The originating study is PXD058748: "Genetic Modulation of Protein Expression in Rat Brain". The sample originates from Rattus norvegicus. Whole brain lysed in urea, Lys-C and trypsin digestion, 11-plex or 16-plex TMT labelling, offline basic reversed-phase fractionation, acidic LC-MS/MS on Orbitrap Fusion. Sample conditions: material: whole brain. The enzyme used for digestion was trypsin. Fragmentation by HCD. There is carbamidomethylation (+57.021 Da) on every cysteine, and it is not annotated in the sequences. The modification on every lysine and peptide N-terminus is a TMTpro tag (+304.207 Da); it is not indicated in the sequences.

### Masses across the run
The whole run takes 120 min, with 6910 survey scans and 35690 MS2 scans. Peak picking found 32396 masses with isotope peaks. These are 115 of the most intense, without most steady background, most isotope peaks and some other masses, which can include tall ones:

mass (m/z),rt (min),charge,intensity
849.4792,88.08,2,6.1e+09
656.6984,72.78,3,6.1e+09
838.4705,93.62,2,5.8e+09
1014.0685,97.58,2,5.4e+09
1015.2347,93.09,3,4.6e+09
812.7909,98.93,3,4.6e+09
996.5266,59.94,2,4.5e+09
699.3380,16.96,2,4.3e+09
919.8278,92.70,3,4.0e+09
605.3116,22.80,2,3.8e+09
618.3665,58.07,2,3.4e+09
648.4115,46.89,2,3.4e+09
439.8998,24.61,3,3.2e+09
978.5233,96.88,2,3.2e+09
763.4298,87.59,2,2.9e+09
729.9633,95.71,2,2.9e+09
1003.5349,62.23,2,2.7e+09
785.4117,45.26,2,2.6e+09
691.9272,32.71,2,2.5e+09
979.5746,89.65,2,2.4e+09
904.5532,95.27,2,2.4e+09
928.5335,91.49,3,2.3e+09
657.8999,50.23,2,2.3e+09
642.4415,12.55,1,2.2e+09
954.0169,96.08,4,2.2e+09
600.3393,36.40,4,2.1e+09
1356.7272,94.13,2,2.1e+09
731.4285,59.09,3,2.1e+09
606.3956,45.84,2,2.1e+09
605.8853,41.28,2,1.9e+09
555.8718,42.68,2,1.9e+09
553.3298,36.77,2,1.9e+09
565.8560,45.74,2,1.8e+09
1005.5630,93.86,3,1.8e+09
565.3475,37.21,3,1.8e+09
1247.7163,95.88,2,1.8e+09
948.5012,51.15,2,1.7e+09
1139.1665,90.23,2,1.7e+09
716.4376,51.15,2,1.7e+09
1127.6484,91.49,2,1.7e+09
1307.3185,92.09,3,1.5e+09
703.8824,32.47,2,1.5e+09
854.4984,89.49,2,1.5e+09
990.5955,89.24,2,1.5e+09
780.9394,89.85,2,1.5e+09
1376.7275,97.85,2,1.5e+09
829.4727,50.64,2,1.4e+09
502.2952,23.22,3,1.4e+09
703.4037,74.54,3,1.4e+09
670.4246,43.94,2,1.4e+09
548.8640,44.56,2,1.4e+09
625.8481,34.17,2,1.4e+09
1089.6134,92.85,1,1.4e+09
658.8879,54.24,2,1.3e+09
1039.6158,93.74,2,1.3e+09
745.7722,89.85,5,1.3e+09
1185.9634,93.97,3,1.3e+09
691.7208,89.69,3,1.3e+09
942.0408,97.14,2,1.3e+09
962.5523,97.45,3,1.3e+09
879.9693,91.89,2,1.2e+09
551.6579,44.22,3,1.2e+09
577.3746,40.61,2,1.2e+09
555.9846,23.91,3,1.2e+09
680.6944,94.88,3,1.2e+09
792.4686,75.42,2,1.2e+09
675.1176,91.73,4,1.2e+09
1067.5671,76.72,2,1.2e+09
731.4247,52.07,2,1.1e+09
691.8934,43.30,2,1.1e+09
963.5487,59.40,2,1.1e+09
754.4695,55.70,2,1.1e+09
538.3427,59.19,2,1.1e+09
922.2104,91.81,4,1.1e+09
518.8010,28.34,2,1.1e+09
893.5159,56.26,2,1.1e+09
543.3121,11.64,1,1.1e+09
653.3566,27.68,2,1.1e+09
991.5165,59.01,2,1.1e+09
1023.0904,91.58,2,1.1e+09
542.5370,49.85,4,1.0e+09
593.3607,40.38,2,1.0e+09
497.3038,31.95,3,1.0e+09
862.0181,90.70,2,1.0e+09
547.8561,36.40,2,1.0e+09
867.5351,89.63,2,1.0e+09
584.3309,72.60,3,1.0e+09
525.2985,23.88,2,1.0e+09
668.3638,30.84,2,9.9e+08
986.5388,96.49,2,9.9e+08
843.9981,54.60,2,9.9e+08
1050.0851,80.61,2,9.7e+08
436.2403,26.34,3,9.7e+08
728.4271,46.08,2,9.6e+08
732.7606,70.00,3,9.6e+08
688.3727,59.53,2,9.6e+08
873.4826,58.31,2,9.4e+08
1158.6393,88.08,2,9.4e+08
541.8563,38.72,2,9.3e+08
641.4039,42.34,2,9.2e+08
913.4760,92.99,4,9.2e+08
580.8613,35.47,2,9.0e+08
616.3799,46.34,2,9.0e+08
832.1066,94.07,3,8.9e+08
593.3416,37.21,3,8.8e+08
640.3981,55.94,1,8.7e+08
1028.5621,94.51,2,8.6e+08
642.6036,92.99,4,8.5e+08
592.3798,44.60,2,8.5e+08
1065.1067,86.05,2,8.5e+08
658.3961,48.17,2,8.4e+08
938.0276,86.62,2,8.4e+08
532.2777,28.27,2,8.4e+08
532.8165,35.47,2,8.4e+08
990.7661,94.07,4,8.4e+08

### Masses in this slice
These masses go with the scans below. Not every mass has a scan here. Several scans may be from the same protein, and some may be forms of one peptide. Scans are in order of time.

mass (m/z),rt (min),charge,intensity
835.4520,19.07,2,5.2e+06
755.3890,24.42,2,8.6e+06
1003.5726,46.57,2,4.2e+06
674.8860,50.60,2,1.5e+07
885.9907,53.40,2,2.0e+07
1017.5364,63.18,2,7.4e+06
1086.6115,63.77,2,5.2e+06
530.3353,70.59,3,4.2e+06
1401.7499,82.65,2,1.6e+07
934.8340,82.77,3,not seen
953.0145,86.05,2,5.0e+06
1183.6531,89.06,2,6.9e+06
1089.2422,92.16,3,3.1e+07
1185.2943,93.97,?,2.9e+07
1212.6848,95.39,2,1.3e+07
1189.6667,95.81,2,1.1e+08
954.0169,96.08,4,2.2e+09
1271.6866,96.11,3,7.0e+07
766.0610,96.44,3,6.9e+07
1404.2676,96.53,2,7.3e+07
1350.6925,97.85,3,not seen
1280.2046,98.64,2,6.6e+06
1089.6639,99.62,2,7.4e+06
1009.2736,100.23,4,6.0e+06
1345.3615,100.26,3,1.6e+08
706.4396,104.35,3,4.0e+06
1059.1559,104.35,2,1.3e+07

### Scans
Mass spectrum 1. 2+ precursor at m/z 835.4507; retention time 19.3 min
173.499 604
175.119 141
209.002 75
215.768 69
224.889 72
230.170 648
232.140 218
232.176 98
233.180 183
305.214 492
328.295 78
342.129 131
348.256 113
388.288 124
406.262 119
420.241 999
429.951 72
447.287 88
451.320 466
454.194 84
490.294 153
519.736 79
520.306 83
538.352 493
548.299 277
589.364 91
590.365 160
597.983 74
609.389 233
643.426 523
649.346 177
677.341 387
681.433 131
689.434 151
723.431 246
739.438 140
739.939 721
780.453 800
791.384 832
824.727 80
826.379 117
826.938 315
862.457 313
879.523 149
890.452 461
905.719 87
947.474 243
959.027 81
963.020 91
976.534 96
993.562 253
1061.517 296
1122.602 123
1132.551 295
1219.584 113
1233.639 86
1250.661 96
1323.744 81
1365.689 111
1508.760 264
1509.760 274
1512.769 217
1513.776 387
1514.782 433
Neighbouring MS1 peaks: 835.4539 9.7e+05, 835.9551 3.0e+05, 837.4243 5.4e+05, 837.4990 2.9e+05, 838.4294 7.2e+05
Ranking:
1. DQENVGNASK, 0.99
Fragment assignments:
* 420.241 = b1
* 791.384 = b4
* 780.453 = y5
* 538.352 = y2
* 305.214 = cleaved tag
* 451.320 = y1
* 890.452 = b5
* 677.341 = b3
* 826.938 = prec-NH3++
* 862.457 = a5
* 1061.517 = b7
* 1132.551 = b8
* 548.299 = b2
* 993.562 = y7
* 723.431 = y4
* 947.474 = b6
* 609.389 = y3
* 649.346 = a3
* 879.523 = y6
* 1122.602 = y8
* 1219.584 = b9
* 1250.661 = y9
* 976.534 = y7-NH3
* 1233.639 = y9-NH3
* 520.306 = a2

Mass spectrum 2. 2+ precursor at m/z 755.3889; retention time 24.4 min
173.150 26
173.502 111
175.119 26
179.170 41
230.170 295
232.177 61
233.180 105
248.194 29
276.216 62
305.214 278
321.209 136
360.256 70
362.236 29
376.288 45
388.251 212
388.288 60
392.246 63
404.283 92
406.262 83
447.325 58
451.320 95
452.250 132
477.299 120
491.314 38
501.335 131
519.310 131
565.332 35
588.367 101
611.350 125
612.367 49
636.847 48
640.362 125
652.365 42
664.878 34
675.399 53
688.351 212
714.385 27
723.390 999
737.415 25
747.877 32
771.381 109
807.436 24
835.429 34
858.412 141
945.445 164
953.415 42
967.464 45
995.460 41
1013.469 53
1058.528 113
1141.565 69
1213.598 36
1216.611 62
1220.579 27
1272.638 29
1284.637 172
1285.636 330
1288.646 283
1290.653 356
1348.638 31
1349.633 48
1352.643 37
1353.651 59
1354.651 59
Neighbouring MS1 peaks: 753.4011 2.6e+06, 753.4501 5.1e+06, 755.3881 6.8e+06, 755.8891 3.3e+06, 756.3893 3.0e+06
Ranking:
1. M(+15.99)LSSCCK, 0.90
Fragment assignments:
* 723.390 = prec-CH4SO++
* 305.214 = cleaved tag
* 945.445 = y5
* 858.412 = y4
* 452.250 = b1
* 501.335 = b2-CH4SO
* 611.350 = y2
* 1058.528 = y6
* 771.381 = y3
* 588.367 = b3-CH4SO
* 451.320 = y1
* 675.399 = b4-CH4SO
* 652.365 = b3
* 995.460 = b6-CH4SO
* 565.332 = b2
* 835.429 = b5-CH4SO

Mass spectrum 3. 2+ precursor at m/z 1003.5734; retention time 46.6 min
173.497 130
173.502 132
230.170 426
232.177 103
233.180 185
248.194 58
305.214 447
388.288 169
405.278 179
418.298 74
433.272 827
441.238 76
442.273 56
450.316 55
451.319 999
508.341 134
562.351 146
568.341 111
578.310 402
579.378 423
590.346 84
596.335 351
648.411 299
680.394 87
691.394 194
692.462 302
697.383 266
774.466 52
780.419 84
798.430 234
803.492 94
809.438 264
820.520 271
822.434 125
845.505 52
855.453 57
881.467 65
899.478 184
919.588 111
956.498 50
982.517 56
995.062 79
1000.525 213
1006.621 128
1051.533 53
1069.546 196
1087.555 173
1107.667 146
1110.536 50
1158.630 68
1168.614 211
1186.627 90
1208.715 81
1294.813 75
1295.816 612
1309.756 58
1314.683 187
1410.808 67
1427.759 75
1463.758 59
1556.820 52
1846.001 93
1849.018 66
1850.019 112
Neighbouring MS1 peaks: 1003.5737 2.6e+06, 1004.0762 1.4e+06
Ranking:
1. QYTTTTSVQLQK, 0.99
Fragment assignments:
* 451.319 = y1
* 433.272 = b1
* 305.214 = cleaved tag
* 579.378 = y2
* 596.335 = b2
* 692.462 = y3
* 820.520 = y4
* 697.383 = b3
* 798.430 = b4
* 1000.525 = b6
* 1168.614 = b8-H2O
* 1069.546 = b7-H2O
* 1314.683 = b9
* 899.478 = b5
* 405.278 = a1
* 1087.555 = b7
* 1107.667 = y7
* 562.351 = y2-NH3
* 1006.621 = y6
* 568.341 = a2
* 919.588 = y5
* 803.492 = y4-NH3
* 1186.627 = b8
* 780.419 = b4-H2O
* 1208.715 = y8
* 995.062 = prec-NH3++
* 1427.759 = b10
* 1158.630 = a8
* 1410.808 = y10
* 881.467 = b5-H2O
* 1309.756 = y9
* 982.517 = b6-H2O

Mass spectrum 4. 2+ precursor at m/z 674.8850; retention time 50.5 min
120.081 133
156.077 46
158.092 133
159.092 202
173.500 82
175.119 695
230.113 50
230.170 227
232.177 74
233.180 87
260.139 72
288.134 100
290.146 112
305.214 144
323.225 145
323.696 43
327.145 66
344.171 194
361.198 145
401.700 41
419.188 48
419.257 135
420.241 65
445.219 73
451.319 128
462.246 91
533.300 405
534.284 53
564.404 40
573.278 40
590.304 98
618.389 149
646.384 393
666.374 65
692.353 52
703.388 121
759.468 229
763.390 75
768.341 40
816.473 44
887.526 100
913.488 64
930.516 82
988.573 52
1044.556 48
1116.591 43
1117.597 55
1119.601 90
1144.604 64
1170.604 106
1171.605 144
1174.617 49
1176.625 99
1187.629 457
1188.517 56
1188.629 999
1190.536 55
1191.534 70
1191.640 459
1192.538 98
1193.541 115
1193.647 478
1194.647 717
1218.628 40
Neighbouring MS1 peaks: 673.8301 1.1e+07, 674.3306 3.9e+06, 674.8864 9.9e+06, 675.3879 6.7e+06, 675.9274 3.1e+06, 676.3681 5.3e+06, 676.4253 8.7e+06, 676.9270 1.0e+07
Ranking:
1. NNIIQTWR, 0.99
Fragment assignments:
* 175.119 = y1
* 533.300 = b2
* 646.384 = b3
* 759.468 = b4
* 159.092 = immonium W
* 344.171 = y2-NH3
* 618.389 = a3
* 361.198 = y2
* 305.214 = cleaved tag
* 419.257 = b1
* 158.092 = y1-NH3
* 703.388 = y5
* 887.526 = b5
* 590.304 = y4
* 462.246 = y3
* 930.516 = y7
* 445.219 = y3-NH3
* 666.374 = prec-NH3++
* 913.488 = y7-NH3
* 988.573 = b6
* 816.473 = y6
* 573.278 = y4-NH3

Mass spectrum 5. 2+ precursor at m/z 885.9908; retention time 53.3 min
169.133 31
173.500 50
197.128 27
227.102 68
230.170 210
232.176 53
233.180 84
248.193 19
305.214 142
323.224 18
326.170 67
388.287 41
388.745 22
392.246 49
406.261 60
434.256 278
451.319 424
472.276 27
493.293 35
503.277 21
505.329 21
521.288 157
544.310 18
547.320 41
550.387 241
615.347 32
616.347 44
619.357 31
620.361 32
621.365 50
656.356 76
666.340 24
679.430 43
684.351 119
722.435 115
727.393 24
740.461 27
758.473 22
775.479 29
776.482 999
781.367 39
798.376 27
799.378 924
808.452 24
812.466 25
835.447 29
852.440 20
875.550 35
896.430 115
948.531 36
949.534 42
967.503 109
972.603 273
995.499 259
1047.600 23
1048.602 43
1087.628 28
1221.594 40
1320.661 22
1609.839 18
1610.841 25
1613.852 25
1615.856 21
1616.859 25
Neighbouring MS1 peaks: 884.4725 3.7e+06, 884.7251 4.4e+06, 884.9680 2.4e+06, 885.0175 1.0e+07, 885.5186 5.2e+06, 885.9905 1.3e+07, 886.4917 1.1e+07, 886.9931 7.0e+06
Ranking:
1. ESYDPVPEVK, 0.99
Fragment assignments:
* 776.482 = y4
* 799.378 = b4
* 451.319 = y1
* 434.256 = b1
* 972.603 = y6
* 995.499 = b6
* 550.387 = y2
* 521.288 = b2
* 305.214 = cleaved tag
* 684.351 = b3
* 896.430 = b5
* 967.503 = a6
* 656.356 = a3
* 227.102 = internal PE
* 326.170 = internal VPE
* 406.261 = a1
* 679.430 = y3
* 1221.594 = b8
* 781.367 = b4-H2O
* 875.550 = y5
* 493.293 = a2
* 169.133 = internal PV-CO
* 1087.628 = y7
* 197.128 = internal PV
* 666.340 = b3-H2O
* 1320.661 = b9
* 758.473 = y4-H2O
* 503.277 = b2-H2O

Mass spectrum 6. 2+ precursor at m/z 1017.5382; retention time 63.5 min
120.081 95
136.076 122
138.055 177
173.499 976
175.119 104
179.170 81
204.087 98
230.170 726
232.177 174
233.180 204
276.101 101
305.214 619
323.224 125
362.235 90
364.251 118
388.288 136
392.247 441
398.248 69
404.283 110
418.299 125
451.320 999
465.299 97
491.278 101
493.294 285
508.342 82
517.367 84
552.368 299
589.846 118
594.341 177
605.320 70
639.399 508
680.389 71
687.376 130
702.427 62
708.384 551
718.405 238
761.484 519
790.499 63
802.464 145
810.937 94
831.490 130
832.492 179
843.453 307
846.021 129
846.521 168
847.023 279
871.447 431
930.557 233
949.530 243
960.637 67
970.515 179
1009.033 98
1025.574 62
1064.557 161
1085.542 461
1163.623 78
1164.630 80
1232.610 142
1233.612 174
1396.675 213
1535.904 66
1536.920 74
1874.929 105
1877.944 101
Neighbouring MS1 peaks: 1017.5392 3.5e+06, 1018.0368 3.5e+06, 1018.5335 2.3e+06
Ranking:
1. STTNYVDFYSTK, 0.99
Fragment assignments:
* 451.320 = y1
* 305.214 = cleaved tag
* 708.384 = b4
* 639.399 = y3
* 1085.542 = b7
* 392.247 = b1
* 871.447 = b5
* 843.453 = a5
* 552.368 = y2
* 493.294 = b2
* 949.530 = y5
* 970.515 = b6
* 594.341 = b3
* 1233.612 = b8 isotope
* 1064.557 = y6
* 802.464 = y4
* 1232.610 = b8
* 136.076 = immonium Y
* 364.251 = a1
* 465.299 = a2
* 120.081 = immonium F
* 1164.630 = y7 isotope
* 1163.623 = y7
* 680.389 = a4

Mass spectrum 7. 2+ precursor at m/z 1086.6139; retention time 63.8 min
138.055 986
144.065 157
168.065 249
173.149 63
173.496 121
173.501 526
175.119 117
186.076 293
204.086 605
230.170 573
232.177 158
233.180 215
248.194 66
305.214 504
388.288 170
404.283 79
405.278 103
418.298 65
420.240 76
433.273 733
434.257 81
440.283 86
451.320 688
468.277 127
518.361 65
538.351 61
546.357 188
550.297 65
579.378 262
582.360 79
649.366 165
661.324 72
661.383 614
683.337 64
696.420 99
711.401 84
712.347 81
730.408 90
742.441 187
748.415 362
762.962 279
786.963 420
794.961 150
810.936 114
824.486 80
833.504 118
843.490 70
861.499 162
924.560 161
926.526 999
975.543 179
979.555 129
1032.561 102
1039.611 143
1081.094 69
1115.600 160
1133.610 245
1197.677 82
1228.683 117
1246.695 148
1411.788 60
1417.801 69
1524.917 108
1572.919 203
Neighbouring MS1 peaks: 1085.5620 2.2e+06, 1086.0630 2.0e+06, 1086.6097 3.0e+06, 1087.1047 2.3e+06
Ranking:
1. QIDSINGTLPSYQK, 0.99
Fragment assignments:
* 926.526 = y5
* 433.273 = b1
* 451.320 = y1
* 661.383 = b3
* 305.214 = cleaved tag
* 748.415 = b4
* 579.378 = y2
* 1133.610 = b8
* 546.357 = b2
* 742.441 = y3
* 975.543 = b6
* 861.499 = b5
* 1115.600 = b8-H2O
* 1246.695 = b9
* 1039.611 = y6
* 833.504 = a5
* 1228.683 = b9-H2O
* 405.278 = a1
* 1032.561 = b7
* 730.408 = b4-H2O
* 1197.677 = y8
* 843.490 = b5-H2O
* 518.361 = a2

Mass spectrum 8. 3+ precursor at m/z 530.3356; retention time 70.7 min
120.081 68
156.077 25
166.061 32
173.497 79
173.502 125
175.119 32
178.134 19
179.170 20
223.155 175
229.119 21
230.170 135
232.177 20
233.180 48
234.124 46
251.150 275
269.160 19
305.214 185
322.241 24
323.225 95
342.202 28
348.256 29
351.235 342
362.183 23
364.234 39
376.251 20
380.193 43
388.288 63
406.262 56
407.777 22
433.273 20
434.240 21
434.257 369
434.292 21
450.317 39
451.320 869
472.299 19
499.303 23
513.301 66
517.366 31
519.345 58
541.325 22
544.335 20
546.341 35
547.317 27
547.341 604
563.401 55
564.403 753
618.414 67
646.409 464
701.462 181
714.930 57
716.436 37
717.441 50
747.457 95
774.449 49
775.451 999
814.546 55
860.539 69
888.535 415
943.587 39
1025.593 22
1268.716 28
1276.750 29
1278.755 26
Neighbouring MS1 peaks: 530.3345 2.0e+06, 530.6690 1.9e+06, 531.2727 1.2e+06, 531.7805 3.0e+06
Ranking:
1. ELVELHLK, 0.99
Fragment assignments:
* 775.451 = b4
* 451.320 = y1
* 564.403 = y2
* 547.341 = b2
* 646.409 = b3
* 888.535 = b5
* 434.257 = b1
* 351.235 = y3++
* 251.150 = internal LH
* 305.214 = cleaved tag
* 701.462 = y3
* 223.155 = internal LH-CO
* 747.457 = a4
* 860.539 = a5
* 618.414 = a3
* 513.301 = b6++
* 519.345 = a2
* 406.262 = a1
* 814.546 = y4
* 380.193 = internal ELH
* 943.587 = y5
* 364.234 = internal LHL
* 342.202 = internal LVE
* 362.183 = internal ELH-H2O
* 407.777 = y4++
* 1025.593 = b6
* 229.119 = internal VE
* 434.292 = y1-NH3
* 472.299 = y5++

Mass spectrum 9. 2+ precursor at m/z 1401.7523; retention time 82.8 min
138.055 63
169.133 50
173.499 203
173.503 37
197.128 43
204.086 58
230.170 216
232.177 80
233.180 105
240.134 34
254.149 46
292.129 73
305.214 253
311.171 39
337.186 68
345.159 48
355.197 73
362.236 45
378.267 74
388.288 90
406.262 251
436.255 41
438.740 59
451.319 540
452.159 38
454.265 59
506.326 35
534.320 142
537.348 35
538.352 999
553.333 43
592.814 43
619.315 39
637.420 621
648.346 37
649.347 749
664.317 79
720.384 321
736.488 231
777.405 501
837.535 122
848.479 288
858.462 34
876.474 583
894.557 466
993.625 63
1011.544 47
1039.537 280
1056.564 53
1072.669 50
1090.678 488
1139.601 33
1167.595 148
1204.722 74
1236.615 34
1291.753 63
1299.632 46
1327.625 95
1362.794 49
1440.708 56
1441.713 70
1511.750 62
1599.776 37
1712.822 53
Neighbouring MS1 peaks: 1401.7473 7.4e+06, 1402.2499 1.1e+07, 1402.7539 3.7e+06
Ranking:
1. TQDAGVYQCLASNPVGTVVSK, 0.99
Fragment assignments:
* 538.352 = y2
* 649.347 = b3
* 637.420 = y3
* 876.474 = b6
* 451.319 = y1
* 777.405 = b5
* 1090.678 = y8
* 894.557 = y6
* 720.384 = b4
* 848.479 = a6
* 1039.537 = b7
* 305.214 = cleaved tag
* 406.262 = b1
* 736.488 = y4
* 1167.595 = b8
* 534.320 = b2
* 837.535 = y5
* 1327.625 = b9
* 1204.722 = y9
* 378.267 = a1
* 292.129 = internal YQ
* 355.197 = internal PVGT
* 1441.713 = b10 isotope
* 993.625 = y7
* 1291.753 = y10
* 1511.750 = b11
* 454.265 = internal PVGTV
* 1440.708 = b10
* 1712.822 = b13
* 1072.669 = y8-H2O
* 169.133 = internal PV-CO
* 1362.794 = y11
* 345.159 = internal CLA
* 1011.544 = a7
* 1299.632 = a9
* 254.149 = internal PVG
* 197.128 = internal PV
* 553.333 = internal PVGTVV
* 311.171 = internal NPV
* 452.159 = internal YQC
* 506.326 = a2
* 858.462 = b6-H2O
* 1139.601 = a8

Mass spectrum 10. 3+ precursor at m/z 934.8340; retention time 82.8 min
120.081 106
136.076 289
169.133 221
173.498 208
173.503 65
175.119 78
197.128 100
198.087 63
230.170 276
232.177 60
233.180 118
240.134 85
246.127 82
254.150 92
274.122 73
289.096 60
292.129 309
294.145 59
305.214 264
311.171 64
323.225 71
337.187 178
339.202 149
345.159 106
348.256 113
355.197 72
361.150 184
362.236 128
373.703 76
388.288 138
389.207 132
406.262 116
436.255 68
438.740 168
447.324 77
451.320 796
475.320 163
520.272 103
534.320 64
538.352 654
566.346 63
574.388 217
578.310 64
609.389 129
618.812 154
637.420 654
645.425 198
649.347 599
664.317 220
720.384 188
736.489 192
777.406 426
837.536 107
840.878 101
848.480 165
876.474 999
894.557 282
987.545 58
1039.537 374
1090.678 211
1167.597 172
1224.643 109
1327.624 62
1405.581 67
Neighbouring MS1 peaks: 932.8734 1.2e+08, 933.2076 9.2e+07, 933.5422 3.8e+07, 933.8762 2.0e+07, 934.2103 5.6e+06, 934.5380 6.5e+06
The same neutral mass as scan 9, at another charge and at about the same time. Shared peaks include that scan's b9, y1, y2, y3, y4, y5, y6 and y8.
Ranking:
1. TQDAGVYQCLASNPVGTVVSK, 0.99
Fragment assignments:
* 876.474 = b6
* 451.320 = y1
* 538.352 = y2
* 637.420 = y3
* 649.347 = b3
* 777.406 = b5
* 1039.537 = b7
* 292.129 = internal YQ
* 136.076 = immonium Y
* 894.557 = y6
* 305.214 = cleaved tag
* 169.133 = internal PV-CO
* 1090.678 = y8
* 736.489 = y4
* 720.384 = b4
* 1167.597 = b8
* 848.480 = a6
* 406.262 = b1
* 837.536 = y5
* 345.159 = internal CLA
* 197.128 = internal PV
* 254.150 = internal PVG
* 246.127 = internal CL-CO
* 274.122 = internal CL
* 355.197 = internal PVGT
* 534.320 = b2
* 311.171 = internal NPV
* 1327.624 = b9
* 289.096 = internal QC

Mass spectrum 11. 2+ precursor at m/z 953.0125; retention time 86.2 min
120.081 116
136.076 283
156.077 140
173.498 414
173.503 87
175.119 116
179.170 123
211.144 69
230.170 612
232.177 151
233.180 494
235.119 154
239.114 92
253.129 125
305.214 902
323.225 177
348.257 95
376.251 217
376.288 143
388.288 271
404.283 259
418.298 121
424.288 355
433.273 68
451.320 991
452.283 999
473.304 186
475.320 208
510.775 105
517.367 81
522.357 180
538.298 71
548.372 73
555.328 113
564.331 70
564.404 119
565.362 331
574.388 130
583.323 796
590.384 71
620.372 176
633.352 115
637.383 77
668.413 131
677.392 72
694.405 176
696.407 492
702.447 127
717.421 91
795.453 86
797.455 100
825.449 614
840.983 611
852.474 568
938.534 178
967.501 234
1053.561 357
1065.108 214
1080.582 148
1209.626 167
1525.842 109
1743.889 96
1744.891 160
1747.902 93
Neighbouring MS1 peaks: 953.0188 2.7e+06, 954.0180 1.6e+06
Ranking:
1. FMIELDGTENK, 0.99
Fragment assignments:
* 452.283 = b1
* 451.320 = y1
* 305.214 = cleaved tag
* 583.323 = b2
* 825.449 = b4
* 852.474 = y5
* 696.407 = b3
* 1053.561 = b6
* 424.288 = a1
* 565.362 = y2
* 967.501 = y6
* 938.534 = b5
* 694.405 = y3
* 1209.626 = y8
* 1080.582 = y7
* 668.413 = a3
* 120.081 = immonium F
* 555.328 = a2
* 797.455 = a4
* 795.453 = y4

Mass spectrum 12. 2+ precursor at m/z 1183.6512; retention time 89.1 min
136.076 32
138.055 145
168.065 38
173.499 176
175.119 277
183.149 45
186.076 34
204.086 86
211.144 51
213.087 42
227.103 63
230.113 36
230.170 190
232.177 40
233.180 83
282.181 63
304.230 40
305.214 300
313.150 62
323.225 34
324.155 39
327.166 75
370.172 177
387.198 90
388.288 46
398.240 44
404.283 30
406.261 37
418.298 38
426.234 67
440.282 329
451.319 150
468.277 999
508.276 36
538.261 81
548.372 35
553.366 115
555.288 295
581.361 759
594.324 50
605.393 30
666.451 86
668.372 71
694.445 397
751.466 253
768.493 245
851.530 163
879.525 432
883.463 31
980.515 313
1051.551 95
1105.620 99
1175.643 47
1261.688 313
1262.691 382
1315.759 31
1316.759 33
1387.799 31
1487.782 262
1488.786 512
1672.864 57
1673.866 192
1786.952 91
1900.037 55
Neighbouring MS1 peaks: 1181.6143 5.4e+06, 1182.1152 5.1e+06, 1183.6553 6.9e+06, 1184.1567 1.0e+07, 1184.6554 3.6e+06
Ranking:
1. YLLGQPEPLAPGSALPAPDR, 0.99
Fragment assignments:
* 468.277 = b1
* 581.361 = b2
* 879.525 = b5
* 694.445 = b3
* 1262.691 = y13 isotope
* 440.282 = a1
* 1261.688 = y13
* 980.515 = y10
* 305.214 = cleaved tag
* 555.288 = y5
* 175.119 = y1
* 1487.782 = y15
* 751.466 = b4
* 370.172 = y3-NH3
* 851.530 = a5
* 553.366 = a2
* 1105.620 = b7
* 1051.551 = y11
* 387.198 = y3
* 666.451 = a3
* 538.261 = y5-NH3
* 668.372 = y6
* 426.234 = internal PGSAL
* 282.181 = internal PLA
* 227.103 = internal PE
* 313.150 = internal APGS
* 1672.864 = y17
* 211.144 = internal PL
* 183.149 = internal PL-CO
* 213.087 = internal PD
* 324.155 = internal PEP
* 508.276 = internal PEPLA
* 1316.759 = b9 isotope
* 136.076 = immonium Y
* 883.463 = y9
* 1315.759 = b9

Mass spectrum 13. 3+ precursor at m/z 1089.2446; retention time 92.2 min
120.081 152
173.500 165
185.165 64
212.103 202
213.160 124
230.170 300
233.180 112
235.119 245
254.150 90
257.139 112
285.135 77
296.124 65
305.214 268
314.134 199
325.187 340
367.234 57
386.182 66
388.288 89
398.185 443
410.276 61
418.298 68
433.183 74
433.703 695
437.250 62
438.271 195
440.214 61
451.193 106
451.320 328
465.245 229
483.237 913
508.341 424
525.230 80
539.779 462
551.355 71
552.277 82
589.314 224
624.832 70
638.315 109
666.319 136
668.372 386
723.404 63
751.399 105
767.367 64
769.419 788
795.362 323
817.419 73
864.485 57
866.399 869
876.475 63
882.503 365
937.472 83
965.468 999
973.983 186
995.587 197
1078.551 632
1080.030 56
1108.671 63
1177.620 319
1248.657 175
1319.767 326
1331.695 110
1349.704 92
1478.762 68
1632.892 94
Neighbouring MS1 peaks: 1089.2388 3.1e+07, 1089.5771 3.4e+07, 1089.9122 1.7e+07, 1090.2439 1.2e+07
Ranking:
1. CSNEAVLVATFHPTDPNLLITCGK, 0.99
Fragment assignments:
* 965.468 = b6
* 483.237 = internal TFHP
* 866.399 = b5
* 769.419 = y4
* 1078.551 = b7
* 508.341 = y2
* 668.372 = y3
* 882.503 = y5
* 325.187 = internal PNL
* 451.320 = y1
* 1319.767 = y9
* 795.362 = b4
* 1177.620 = b8
* 305.214 = cleaved tag
* 235.119 = internal HP
* 465.245 = b1
* 212.103 = internal PN
* 314.134 = internal PTD
* 995.587 = y6
* 438.271 = internal PNLL
* 973.983 = b15++
* 1248.657 = b9
* 120.081 = immonium F
* 666.319 = b3
* 213.160 = internal VL
* 257.139 = internal FH-CO
* 1331.695 = b10-H2O
* 638.315 = internal PTDPNL
* 451.193 = internal HPTD
* 1632.892 = y12
* 1349.704 = b10
* 937.472 = a6
* 552.277 = b2
* 525.230 = internal PTDPN
* 285.135 = internal FH
* 817.419 = b12++
* 551.355 = internal PNLLI
* 1478.762 = b11-H2O
* 386.182 = internal TFH
* 296.124 = internal PTD-H2O
* 185.165 = internal VL-CO
* 767.367 = a4
* 876.475 = y13-H2O++
* 1108.671 = y7
* 437.250 = a1
* 440.214 = internal DPNL
* 864.485 = y5-H2O

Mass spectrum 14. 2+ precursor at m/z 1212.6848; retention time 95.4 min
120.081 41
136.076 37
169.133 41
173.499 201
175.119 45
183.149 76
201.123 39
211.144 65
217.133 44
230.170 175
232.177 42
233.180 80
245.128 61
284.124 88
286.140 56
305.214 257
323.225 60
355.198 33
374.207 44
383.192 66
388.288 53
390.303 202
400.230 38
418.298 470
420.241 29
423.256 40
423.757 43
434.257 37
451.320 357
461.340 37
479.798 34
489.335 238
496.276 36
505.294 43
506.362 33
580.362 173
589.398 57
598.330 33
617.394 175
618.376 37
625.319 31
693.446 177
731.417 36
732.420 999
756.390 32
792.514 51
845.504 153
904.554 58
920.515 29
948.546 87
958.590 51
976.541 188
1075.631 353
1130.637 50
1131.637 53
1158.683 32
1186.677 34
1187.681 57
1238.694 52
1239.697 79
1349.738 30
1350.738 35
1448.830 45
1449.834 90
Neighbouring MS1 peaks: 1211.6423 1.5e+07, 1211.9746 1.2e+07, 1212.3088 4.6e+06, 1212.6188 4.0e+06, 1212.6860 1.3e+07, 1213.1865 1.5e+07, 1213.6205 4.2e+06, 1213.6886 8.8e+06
Ranking:
1. LAQDPFPLYPGEVLEK, 0.99
Fragment assignments:
* 732.420 = b4
* 418.298 = b1
* 451.320 = y1
* 1075.631 = y7
* 305.214 = cleaved tag
* 489.335 = b2
* 390.303 = a1
* 976.541 = b6
* 693.446 = y3
* 617.394 = b3
* 580.362 = y2
* 284.124 = internal PGE
* 948.546 = a6
* 1239.697 = y8 isotope
* 183.149 = internal PL-CO
* 383.192 = internal PGEV
* 211.144 = internal PL
* 245.128 = internal PF
* 589.398 = a3
* 286.140 = internal GEV
* 1238.694 = y8
* 792.514 = y4
* 1448.830 = y10
* 374.207 = internal PLY
* 217.133 = internal PF-CO
* 120.081 = immonium F
* 461.340 = a2
* 136.076 = immonium Y
* 496.276 = internal PGEVL
* 1350.738 = b9 isotope
* 1186.677 = b8
* 1158.683 = a8
* 625.319 = internal PGEVLE
* 1349.738 = b9

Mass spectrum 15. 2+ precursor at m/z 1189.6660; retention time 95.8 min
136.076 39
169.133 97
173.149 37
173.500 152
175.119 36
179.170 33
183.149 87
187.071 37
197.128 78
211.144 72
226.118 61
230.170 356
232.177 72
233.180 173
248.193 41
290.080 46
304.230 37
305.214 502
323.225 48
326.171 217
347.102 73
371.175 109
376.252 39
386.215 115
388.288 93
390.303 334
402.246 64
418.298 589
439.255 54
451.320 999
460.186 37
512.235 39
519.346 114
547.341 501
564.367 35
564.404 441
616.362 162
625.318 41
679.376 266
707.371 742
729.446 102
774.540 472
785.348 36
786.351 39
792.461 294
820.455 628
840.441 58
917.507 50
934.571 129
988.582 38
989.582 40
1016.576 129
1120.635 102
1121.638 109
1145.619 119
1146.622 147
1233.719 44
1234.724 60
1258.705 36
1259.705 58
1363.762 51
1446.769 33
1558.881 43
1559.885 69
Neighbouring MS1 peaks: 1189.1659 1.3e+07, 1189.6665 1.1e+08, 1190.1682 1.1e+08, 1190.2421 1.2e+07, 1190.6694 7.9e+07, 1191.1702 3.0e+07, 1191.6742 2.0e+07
Ranking:
1. LECLPVELGECPLLK, 0.99
Fragment assignments:
* 451.320 = y1
* 707.371 = b3
* 820.455 = b4
* 418.298 = b1
* 305.214 = cleaved tag
* 547.341 = b2
* 774.540 = y4
* 564.404 = y2
* 390.303 = a1
* 792.461 = a4
* 679.376 = a3
* 326.171 = internal PVE
* 1146.622 = b7 isotope
* 934.571 = y5
* 1016.576 = b6
* 1145.619 = b7
* 519.346 = a2
* 1121.638 = y7 isotope
* 371.175 = internal CLP
* 1120.635 = y7
* 169.133 = internal PV-CO
* 183.149 = internal LP-CO
* 197.128 = internal PV
* 347.102 = internal GEC
* 211.144 = internal LP
* 1559.885 = y11 isotope
* 1234.724 = y8 isotope
* 439.255 = internal LPVE
* 917.507 = b5
* 290.080 = internal EC
* 1233.719 = y8
* 1558.881 = y11
* 625.318 = internal PVELGE
* 989.582 = a6 isotope
* 988.582 = a6
* 187.071 = internal GE
* 460.186 = internal LGEC
* 1258.705 = b8

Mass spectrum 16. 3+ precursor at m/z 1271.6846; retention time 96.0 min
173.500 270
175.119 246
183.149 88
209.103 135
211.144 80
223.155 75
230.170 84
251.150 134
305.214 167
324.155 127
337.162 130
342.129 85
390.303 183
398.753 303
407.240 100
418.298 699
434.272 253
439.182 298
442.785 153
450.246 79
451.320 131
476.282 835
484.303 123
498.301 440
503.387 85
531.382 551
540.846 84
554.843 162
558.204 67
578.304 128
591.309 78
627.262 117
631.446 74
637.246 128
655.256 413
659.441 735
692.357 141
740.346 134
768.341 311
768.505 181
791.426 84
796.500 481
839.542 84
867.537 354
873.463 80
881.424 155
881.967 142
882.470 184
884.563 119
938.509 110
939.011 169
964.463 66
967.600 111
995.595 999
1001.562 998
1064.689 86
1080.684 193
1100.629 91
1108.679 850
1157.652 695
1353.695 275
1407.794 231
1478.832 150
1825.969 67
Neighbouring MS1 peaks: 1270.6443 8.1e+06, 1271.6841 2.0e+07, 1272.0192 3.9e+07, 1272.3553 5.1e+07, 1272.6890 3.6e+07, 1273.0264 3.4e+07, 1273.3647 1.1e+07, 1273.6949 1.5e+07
Ranking:
1. LIQHAQIPPEDSEIITNMAHLGVPIVTDSTLR, 0.99
Fragment assignments:
* 995.595 = b6
* 1001.562 = y9
* 1108.679 = b7
* 476.282 = y4
* 659.441 = b3
* 418.298 = b1
* 1157.652 = y11
* 531.382 = b2
* 796.500 = b4
* 498.301 = b6++
* 655.256 = internal PPEDSE
* 867.537 = b5
* 398.753 = b4++
* 439.182 = internal PPED
* 434.272 = b5++
* 175.119 = y1
* 1407.794 = y13
* 1080.684 = a7
* 882.470 = b13++ isotope
* 390.303 = a1
* 768.505 = a4
* 939.011 = b14++ isotope
* 305.214 = cleaved tag
* 554.843 = b7++
* 1478.832 = y14
* 881.967 = b13++
* 692.357 = y6
* 209.103 = internal HA
* 251.150 = internal HL
* 337.162 = internal QHA
* 324.155 = internal PPE
* 967.600 = a6
* 938.509 = b14++
* 407.240 = internal HLGV
* 1100.629 = y10
* 183.149 = internal IP-CO
* 503.387 = a2
* 342.129 = internal PED
* 839.542 = a5
* 791.426 = y7
* 211.144 = internal IP
* 873.463 = b13-NH3++
* 450.246 = internal IQHA
* 591.309 = y5
* 223.155 = internal HL-CO
* 631.446 = a3
* 558.204 = internal PEDSE

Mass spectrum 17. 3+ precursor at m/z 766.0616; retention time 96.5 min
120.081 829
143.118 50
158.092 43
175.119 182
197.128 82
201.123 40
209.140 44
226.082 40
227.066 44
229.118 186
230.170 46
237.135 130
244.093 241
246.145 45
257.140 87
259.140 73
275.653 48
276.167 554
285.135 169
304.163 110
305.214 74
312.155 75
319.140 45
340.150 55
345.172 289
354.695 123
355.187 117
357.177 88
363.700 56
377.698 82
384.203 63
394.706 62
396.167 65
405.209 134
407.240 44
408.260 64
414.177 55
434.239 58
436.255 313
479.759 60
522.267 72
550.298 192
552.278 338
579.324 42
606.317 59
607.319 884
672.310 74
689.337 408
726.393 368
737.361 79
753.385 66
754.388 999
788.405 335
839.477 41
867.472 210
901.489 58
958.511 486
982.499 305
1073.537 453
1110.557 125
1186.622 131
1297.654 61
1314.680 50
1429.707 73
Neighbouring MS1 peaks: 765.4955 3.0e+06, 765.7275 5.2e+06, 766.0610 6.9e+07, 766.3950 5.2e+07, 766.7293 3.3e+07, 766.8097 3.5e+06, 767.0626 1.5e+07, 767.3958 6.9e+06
Ranking:
1. MNGFIDQIDGIVHFETR, 0.99
Fragment assignments:
* 754.388 = b4
* 607.319 = b3
* 120.081 = immonium F
* 276.167 = y2
* 958.511 = y8
* 1073.537 = y9
* 689.337 = y5
* 726.393 = a4
* 552.278 = y4
* 788.405 = y6
* 436.255 = b1
* 982.499 = b6
* 345.172 = y5++
* 244.093 = internal DQ
* 867.472 = b5
* 550.298 = b2
* 229.118 = internal ID
* 175.119 = y1
* 285.135 = internal HF
* 405.209 = y3
* 1186.622 = y10
* 237.135 = internal VH
* 1110.557 = b7
* 357.177 = internal IDQ
* 257.140 = internal HF-CO
* 737.361 = b4-NH3
* 672.310 = y5-NH3
* 305.214 = cleaved tag
* 259.140 = y2-NH3
* 1429.707 = y12
* 396.167 = internal HFE-H2O
* 408.260 = a1
* 384.203 = internal VHF
* 394.706 = y6++
* 1297.654 = y11-NH3
* 479.759 = y8++
* 901.489 = y7
* 414.177 = internal HFE
* 1314.680 = y11
* 319.140 = internal NGF
* 407.240 = internal GIVH
* 209.140 = internal VH-CO
* 158.092 = y1-NH3
* 579.324 = a3
* 839.477 = a5
* 201.123 = internal ID-CO

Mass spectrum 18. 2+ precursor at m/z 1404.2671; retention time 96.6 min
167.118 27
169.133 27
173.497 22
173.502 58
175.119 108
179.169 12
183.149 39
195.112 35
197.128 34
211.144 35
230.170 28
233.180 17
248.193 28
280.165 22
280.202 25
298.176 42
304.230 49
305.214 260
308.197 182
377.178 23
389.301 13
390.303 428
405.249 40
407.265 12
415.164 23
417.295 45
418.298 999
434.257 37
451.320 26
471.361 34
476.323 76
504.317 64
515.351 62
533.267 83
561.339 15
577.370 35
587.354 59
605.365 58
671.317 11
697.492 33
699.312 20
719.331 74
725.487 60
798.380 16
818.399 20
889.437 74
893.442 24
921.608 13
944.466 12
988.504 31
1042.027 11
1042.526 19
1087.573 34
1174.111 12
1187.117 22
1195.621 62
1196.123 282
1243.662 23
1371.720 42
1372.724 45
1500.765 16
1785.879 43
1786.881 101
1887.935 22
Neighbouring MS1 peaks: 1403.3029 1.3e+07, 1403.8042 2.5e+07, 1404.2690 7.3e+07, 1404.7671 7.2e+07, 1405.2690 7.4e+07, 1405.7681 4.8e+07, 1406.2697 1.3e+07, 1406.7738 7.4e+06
Ranking:
1. LPPLPVTPGMEGAGVVVAVGEGVSDR, 0.99
Fragment assignments:
* 418.298 = b1
* 390.303 = a1
* 305.214 = cleaved tag
* 308.197 = internal PPL
* 175.119 = y1
* 533.267 = y5
* 889.437 = y9
* 719.331 = y7
* 504.317 = internal PPLPV
* 1195.621 = y25++
* 515.351 = b2
* 725.487 = b4
* 605.365 = internal PPLPVT
* 1372.724 = y15 isotope
* 1785.879 = y19
* 298.176 = internal PVT
* 1371.720 = y15
* 405.249 = internal PPLP
* 183.149 = internal PL-CO
* 195.112 = internal PP
* 211.144 = internal PL
* 197.128 = internal PV
* 1087.573 = y11
* 697.492 = a4
* 988.504 = y10
* 167.118 = internal PP-CO
* 169.133 = internal PV-CO
* 893.442 = y19++
* 1243.662 = y13
* 377.178 = y3
* 415.164 = internal PGME
* 280.165 = internal PVT-H2O
* 1187.117 = y25-NH3++
* 818.399 = y8
* 1042.526 = y22++ isotope
* 1500.765 = y16
* 921.608 = b6
* 407.265 = internal PLPV
* 1042.027 = y22++

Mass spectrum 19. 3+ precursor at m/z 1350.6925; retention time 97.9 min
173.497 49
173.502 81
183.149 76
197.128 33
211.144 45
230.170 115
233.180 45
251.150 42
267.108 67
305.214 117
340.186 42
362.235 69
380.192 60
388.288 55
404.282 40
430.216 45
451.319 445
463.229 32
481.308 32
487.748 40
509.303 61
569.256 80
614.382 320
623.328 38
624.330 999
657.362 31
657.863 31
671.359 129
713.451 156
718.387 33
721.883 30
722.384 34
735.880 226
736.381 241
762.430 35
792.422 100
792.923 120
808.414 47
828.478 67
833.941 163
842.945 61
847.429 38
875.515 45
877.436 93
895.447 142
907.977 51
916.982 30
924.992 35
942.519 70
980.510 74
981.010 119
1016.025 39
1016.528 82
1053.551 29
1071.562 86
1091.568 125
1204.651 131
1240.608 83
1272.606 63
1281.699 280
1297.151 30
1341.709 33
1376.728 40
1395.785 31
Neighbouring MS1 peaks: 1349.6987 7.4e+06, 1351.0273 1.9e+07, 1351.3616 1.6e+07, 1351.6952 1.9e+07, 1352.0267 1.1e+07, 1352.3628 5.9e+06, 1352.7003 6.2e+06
Ranking:
1. GFDPSSPVLHELTFQAM(+15.99)SYDLLPIENDVYK, 0.99
Fragment assignments:
* 624.330 = b3
* 451.319 = y1
* 614.382 = y2
* 1281.699 = y8
* 736.381 = b11++ isotope
* 735.880 = b11++
* 833.941 = b13-H2O++
* 713.451 = y3
* 895.447 = b6
* 1204.651 = b9
* 671.359 = b10++
* 1091.568 = b8
* 792.923 = b12++ isotope
* 981.010 = b15++ isotope
* 305.214 = cleaved tag
* 792.422 = b12++
* 877.436 = b6-H2O
* 1071.562 = y6
* 1016.528 = b16++ isotope
* 569.256 = internal PIEND
* 183.149 = internal LP-CO
* 980.510 = b15++
* 942.519 = y5
* 362.235 = b1
* 267.108 = internal HE
* 828.478 = y4
* 509.303 = b2
* 842.945 = b13++
* 380.192 = internal LHE
* 808.414 = b5
* 211.144 = internal LP
* 251.150 = internal LH
* 340.186 = internal PIE
* 1016.025 = b16++
* 1341.709 = b10
* 197.128 = internal PV
* 481.308 = a2
* 1053.551 = y6-H2O

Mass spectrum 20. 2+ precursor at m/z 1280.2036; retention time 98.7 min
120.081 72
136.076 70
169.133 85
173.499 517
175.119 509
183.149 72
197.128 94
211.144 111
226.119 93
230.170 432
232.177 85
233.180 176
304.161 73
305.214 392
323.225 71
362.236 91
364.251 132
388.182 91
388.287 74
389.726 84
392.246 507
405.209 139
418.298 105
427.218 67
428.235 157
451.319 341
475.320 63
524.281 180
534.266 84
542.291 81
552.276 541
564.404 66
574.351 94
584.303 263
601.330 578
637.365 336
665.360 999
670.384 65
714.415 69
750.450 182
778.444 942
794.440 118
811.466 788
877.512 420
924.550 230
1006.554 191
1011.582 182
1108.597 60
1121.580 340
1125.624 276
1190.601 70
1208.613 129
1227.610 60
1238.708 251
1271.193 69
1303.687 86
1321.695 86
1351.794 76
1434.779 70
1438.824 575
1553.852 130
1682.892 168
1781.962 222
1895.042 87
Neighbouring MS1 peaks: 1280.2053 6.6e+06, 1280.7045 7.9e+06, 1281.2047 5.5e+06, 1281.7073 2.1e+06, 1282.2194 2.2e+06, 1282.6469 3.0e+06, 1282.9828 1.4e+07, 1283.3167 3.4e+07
Ranking:
1. SCLIVEDSLLNSLPLPVTER, 0.99
Fragment assignments:
* 665.360 = b3
* 778.444 = b4
* 811.466 = y7
* 601.330 = y5
* 1438.824 = y13
* 552.276 = b2
* 175.119 = y1
* 392.246 = b1
* 877.512 = b5
* 305.214 = cleaved tag
* 1121.580 = b7
* 637.365 = a3
* 1125.624 = y10
* 584.303 = y5-NH3
* 1238.708 = y11
* 924.550 = y8
* 1781.962 = y16
* 1006.554 = b6
* 750.450 = a4
* 1011.582 = y9
* 524.281 = a2
* 1682.892 = y15
* 405.209 = y3
* 364.251 = a1
* 1553.852 = y14
* 1208.613 = b8
* 794.440 = y7-NH3
* 211.144 = internal LP
* 197.128 = internal PV
* 388.182 = y3-NH3
* 1895.042 = y17
* 1303.687 = b9-H2O
* 1321.695 = b9
* 169.133 = internal PV-CO
* 534.266 = b2-H2O
* 1351.794 = y12
* 304.161 = y2
* 183.149 = internal LP-CO
* 1434.779 = b10
* 1190.601 = b8-H2O
* 714.415 = y6
* 1271.193 = prec-H2O++
* 427.218 = internal PVTE
* 1108.597 = y10-NH3

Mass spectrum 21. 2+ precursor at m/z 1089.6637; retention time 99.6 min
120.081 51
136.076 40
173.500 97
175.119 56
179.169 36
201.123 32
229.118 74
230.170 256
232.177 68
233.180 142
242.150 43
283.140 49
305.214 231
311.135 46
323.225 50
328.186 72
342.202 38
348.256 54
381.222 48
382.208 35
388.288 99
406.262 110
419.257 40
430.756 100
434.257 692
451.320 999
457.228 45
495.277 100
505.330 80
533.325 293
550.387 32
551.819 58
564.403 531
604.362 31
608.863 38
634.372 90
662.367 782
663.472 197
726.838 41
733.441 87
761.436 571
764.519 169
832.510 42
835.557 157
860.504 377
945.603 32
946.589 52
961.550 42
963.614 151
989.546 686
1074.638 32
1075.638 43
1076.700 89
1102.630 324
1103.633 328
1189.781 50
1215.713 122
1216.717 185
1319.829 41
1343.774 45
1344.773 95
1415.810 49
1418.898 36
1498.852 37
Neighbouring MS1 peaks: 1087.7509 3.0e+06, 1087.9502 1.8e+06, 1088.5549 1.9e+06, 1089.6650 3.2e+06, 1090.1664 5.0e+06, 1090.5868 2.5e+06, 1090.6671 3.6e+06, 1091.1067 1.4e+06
Ranking:
1. EVEVVEIIQATVIK, 0.99
Fragment assignments:
* 451.320 = y1
* 662.367 = b3
* 434.257 = b1
* 989.546 = b6
* 761.436 = b4
* 564.403 = y2
* 860.504 = b5
* 1103.633 = b7 isotope
* 1102.630 = b7
* 533.325 = b2
* 305.214 = cleaved tag
* 663.472 = y3
* 764.519 = y4
* 835.557 = y5
* 963.614 = y6
* 1215.713 = b8
* 406.262 = a1
* 634.372 = a3
* 1076.700 = y7
* 733.441 = a4
* 505.330 = a2
* 229.118 = internal VE
* 328.186 = internal VEV
* 946.589 = y6-NH3
* 1189.781 = y8
* 457.228 = internal EVVE
* 1343.774 = b9
* 242.150 = internal IQ
* 832.510 = a5
* 961.550 = a6
* 342.202 = internal VEI
* 201.123 = internal TV
* 1074.638 = a7
* 945.603 = y6-H2O

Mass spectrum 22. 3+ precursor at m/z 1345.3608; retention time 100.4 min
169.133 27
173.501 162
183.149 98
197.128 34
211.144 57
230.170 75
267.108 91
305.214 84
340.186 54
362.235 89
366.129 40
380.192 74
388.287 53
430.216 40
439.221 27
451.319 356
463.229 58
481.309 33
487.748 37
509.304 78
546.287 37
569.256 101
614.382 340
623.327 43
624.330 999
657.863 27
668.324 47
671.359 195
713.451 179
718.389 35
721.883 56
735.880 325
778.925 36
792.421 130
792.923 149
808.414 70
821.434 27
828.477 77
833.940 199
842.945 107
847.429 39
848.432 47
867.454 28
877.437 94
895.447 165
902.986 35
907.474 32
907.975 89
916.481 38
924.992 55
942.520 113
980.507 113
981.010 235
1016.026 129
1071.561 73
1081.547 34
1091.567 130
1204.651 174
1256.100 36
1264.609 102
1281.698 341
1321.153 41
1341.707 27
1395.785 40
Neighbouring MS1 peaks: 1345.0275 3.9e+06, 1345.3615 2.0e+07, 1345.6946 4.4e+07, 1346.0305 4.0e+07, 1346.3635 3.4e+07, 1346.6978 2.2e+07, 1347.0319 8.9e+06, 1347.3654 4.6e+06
Compared with scan 19, this peptide measures about 16.00 Da lighter. Shared peaks include scan 19's b16++, y1, y2, y3, y4, y5, y6 and y8.
Ranking:
1. GFDPSSPVLHELTFQAMSYDLLPIENDVYK, 0.99
Fragment assignments:
* 624.330 = b3
* 451.319 = y1
* 1281.698 = y8
* 614.382 = y2
* 735.880 = b11++
* 981.010 = b15++ isotope
* 833.940 = b13-H2O++
* 671.359 = b10++
* 713.451 = y3
* 1204.651 = b9
* 895.447 = b6
* 792.923 = b12++ isotope
* 792.421 = b12++
* 1091.567 = b8
* 1016.026 = b16++
* 980.507 = b15++
* 942.520 = y5
* 842.945 = b13++
* 569.256 = internal PIEND
* 183.149 = internal LP-CO
* 877.437 = b6-H2O
* 267.108 = internal HE
* 362.235 = b1
* 305.214 = cleaved tag
* 509.304 = b2
* 828.477 = y4
* 380.192 = internal LHE
* 1071.561 = y6
* 808.414 = b5
* 211.144 = internal LP
* 340.186 = internal PIE
* 668.324 = internal PIENDV
* 366.129 = internal SYD
* 916.481 = b14++
* 197.128 = internal PV
* 1081.547 = b17++
* 481.309 = a2
* 907.474 = b14-H2O++
* 867.454 = a6
* 169.133 = internal PV-CO
* 1341.707 = b10

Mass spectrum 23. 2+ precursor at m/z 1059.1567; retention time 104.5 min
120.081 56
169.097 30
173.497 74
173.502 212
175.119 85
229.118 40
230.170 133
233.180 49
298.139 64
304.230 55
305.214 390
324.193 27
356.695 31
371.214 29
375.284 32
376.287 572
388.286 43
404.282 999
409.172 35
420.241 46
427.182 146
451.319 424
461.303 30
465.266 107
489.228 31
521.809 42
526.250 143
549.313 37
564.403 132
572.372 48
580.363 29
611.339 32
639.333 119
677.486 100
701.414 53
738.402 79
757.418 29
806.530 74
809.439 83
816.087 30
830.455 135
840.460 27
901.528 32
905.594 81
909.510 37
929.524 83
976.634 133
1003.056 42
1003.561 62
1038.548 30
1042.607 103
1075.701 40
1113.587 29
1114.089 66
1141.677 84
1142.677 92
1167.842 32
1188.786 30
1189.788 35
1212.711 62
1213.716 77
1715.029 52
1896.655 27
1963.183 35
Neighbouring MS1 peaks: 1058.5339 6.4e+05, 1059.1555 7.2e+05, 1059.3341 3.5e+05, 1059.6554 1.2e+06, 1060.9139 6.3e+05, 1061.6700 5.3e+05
Ranking:
1. VPAEEVLVAVELLK, 0.99
Fragment assignments:
* 404.282 = b1
* 376.287 = a1
* 451.319 = y1
* 305.214 = cleaved tag
* 427.182 = internal PAEE
* 526.250 = internal PAEEV
* 830.455 = b5
* 976.634 = y6
* 564.403 = y2
* 639.333 = internal PAEEVL
* 1042.607 = b7
* 677.486 = y3
* 1142.677 = b8 isotope
* 1141.677 = b8
* 929.524 = b6
* 905.594 = y5
* 1213.716 = b9 isotope
* 806.530 = y4
* 298.139 = internal PAE
* 1212.711 = b9
* 701.414 = b4
* 572.372 = b3
* 229.118 = internal EV
* 1075.701 = y7
* 1189.788 = y8 isotope
* 901.528 = a6
* 1188.786 = y8
* 169.097 = internal PA

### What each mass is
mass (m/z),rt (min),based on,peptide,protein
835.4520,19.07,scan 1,DQENVGNASK,Itsn2
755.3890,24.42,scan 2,M(+15.99)LSSCCK,Stxbp1
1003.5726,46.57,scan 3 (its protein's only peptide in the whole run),QYTTTTSVQLQK,Htt (rests on one peptide)
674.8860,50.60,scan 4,NNIIQTWR,Gars1
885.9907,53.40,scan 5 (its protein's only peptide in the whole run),ESYDPVPEVK,Hsdl2 (rests on one peptide)
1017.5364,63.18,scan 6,STTNYVDFYSTK,Pkp4
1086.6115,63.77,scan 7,QIDSINGTLPSYQK,Itsn2
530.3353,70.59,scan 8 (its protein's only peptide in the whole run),ELVELHLK,Rsf1 (rests on one peptide)
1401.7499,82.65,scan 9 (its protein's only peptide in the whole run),TQDAGVYQCLASNPVGTVVSK,Cntn2 (rests on one peptide)
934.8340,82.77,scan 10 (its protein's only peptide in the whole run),TQDAGVYQCLASNPVGTVVSK,Cntn2 (rests on one peptide)
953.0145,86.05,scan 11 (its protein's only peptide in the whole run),FMIELDGTENK,Eno3 (rests on one peptide)
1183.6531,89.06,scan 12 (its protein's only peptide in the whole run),YLLGQPEPLAPGSALPAPDR,Rnf123 (rests on one peptide)
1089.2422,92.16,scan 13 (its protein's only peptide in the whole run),CSNEAVLVATFHPTDPNLLITCGK,Eml2 (rests on one peptide)
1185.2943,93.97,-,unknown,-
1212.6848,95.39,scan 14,LAQDPFPLYPGEVLEK,Mvp
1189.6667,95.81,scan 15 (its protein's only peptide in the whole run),LECLPVELGECPLLK,Lrrc8a (rests on one peptide)
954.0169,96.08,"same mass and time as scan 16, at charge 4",LIQHAQIPPEDSEIITNMAHLGVPIVTDSTLR,Stxbp1
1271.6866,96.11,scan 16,LIQHAQIPPEDSEIITNMAHLGVPIVTDSTLR,Stxbp1
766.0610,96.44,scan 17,MNGFIDQIDGIVHFETR,Cops4
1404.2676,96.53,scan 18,LPPLPVTPGMEGAGVVVAVGEGVSDR,Vat1
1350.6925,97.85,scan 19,GFDPSSPVLHELTFQAM(+15.99)SYDLLPIENDVYK,Stxbp1
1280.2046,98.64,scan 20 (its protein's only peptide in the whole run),SCLIVEDSLLNSLPLPVTER,Lrrc8b (rests on one peptide)
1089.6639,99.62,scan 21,EVEVVEIIQATVIK,Mvp
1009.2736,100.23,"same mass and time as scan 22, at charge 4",GFDPSSPVLHELTFQAMSYDLLPIENDVYK,Stxbp1
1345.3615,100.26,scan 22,GFDPSSPVLHELTFQAMSYDLLPIENDVYK,Stxbp1
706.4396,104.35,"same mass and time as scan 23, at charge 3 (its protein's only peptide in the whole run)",VPAEEVLVAVELLK,Chmp7 (rests on one peptide)
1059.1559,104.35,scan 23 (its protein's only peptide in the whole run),VPAEEVLVAVELLK,Chmp7 (rests on one peptide)

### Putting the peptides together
- Scans 1 and 7: 2 peptides of Intersectin 2 (Itsn2, A0A8I6A8K6). These scans cover residues 337-350 and 1057-1066 of its 1716 residues.
- Scans 2, 16, 19 and 22: 3 peptides of Syntaxin-binding protein 1 (Stxbp1, P61765). These scans cover residues 40-46, 236-265 and 426-457 of its 594 residues.
- Scans 14 and 21: 2 peptides of Major vault protein (Mvp, Q62667). These scans cover residues 92-107 and 156-169 of its 861 residues.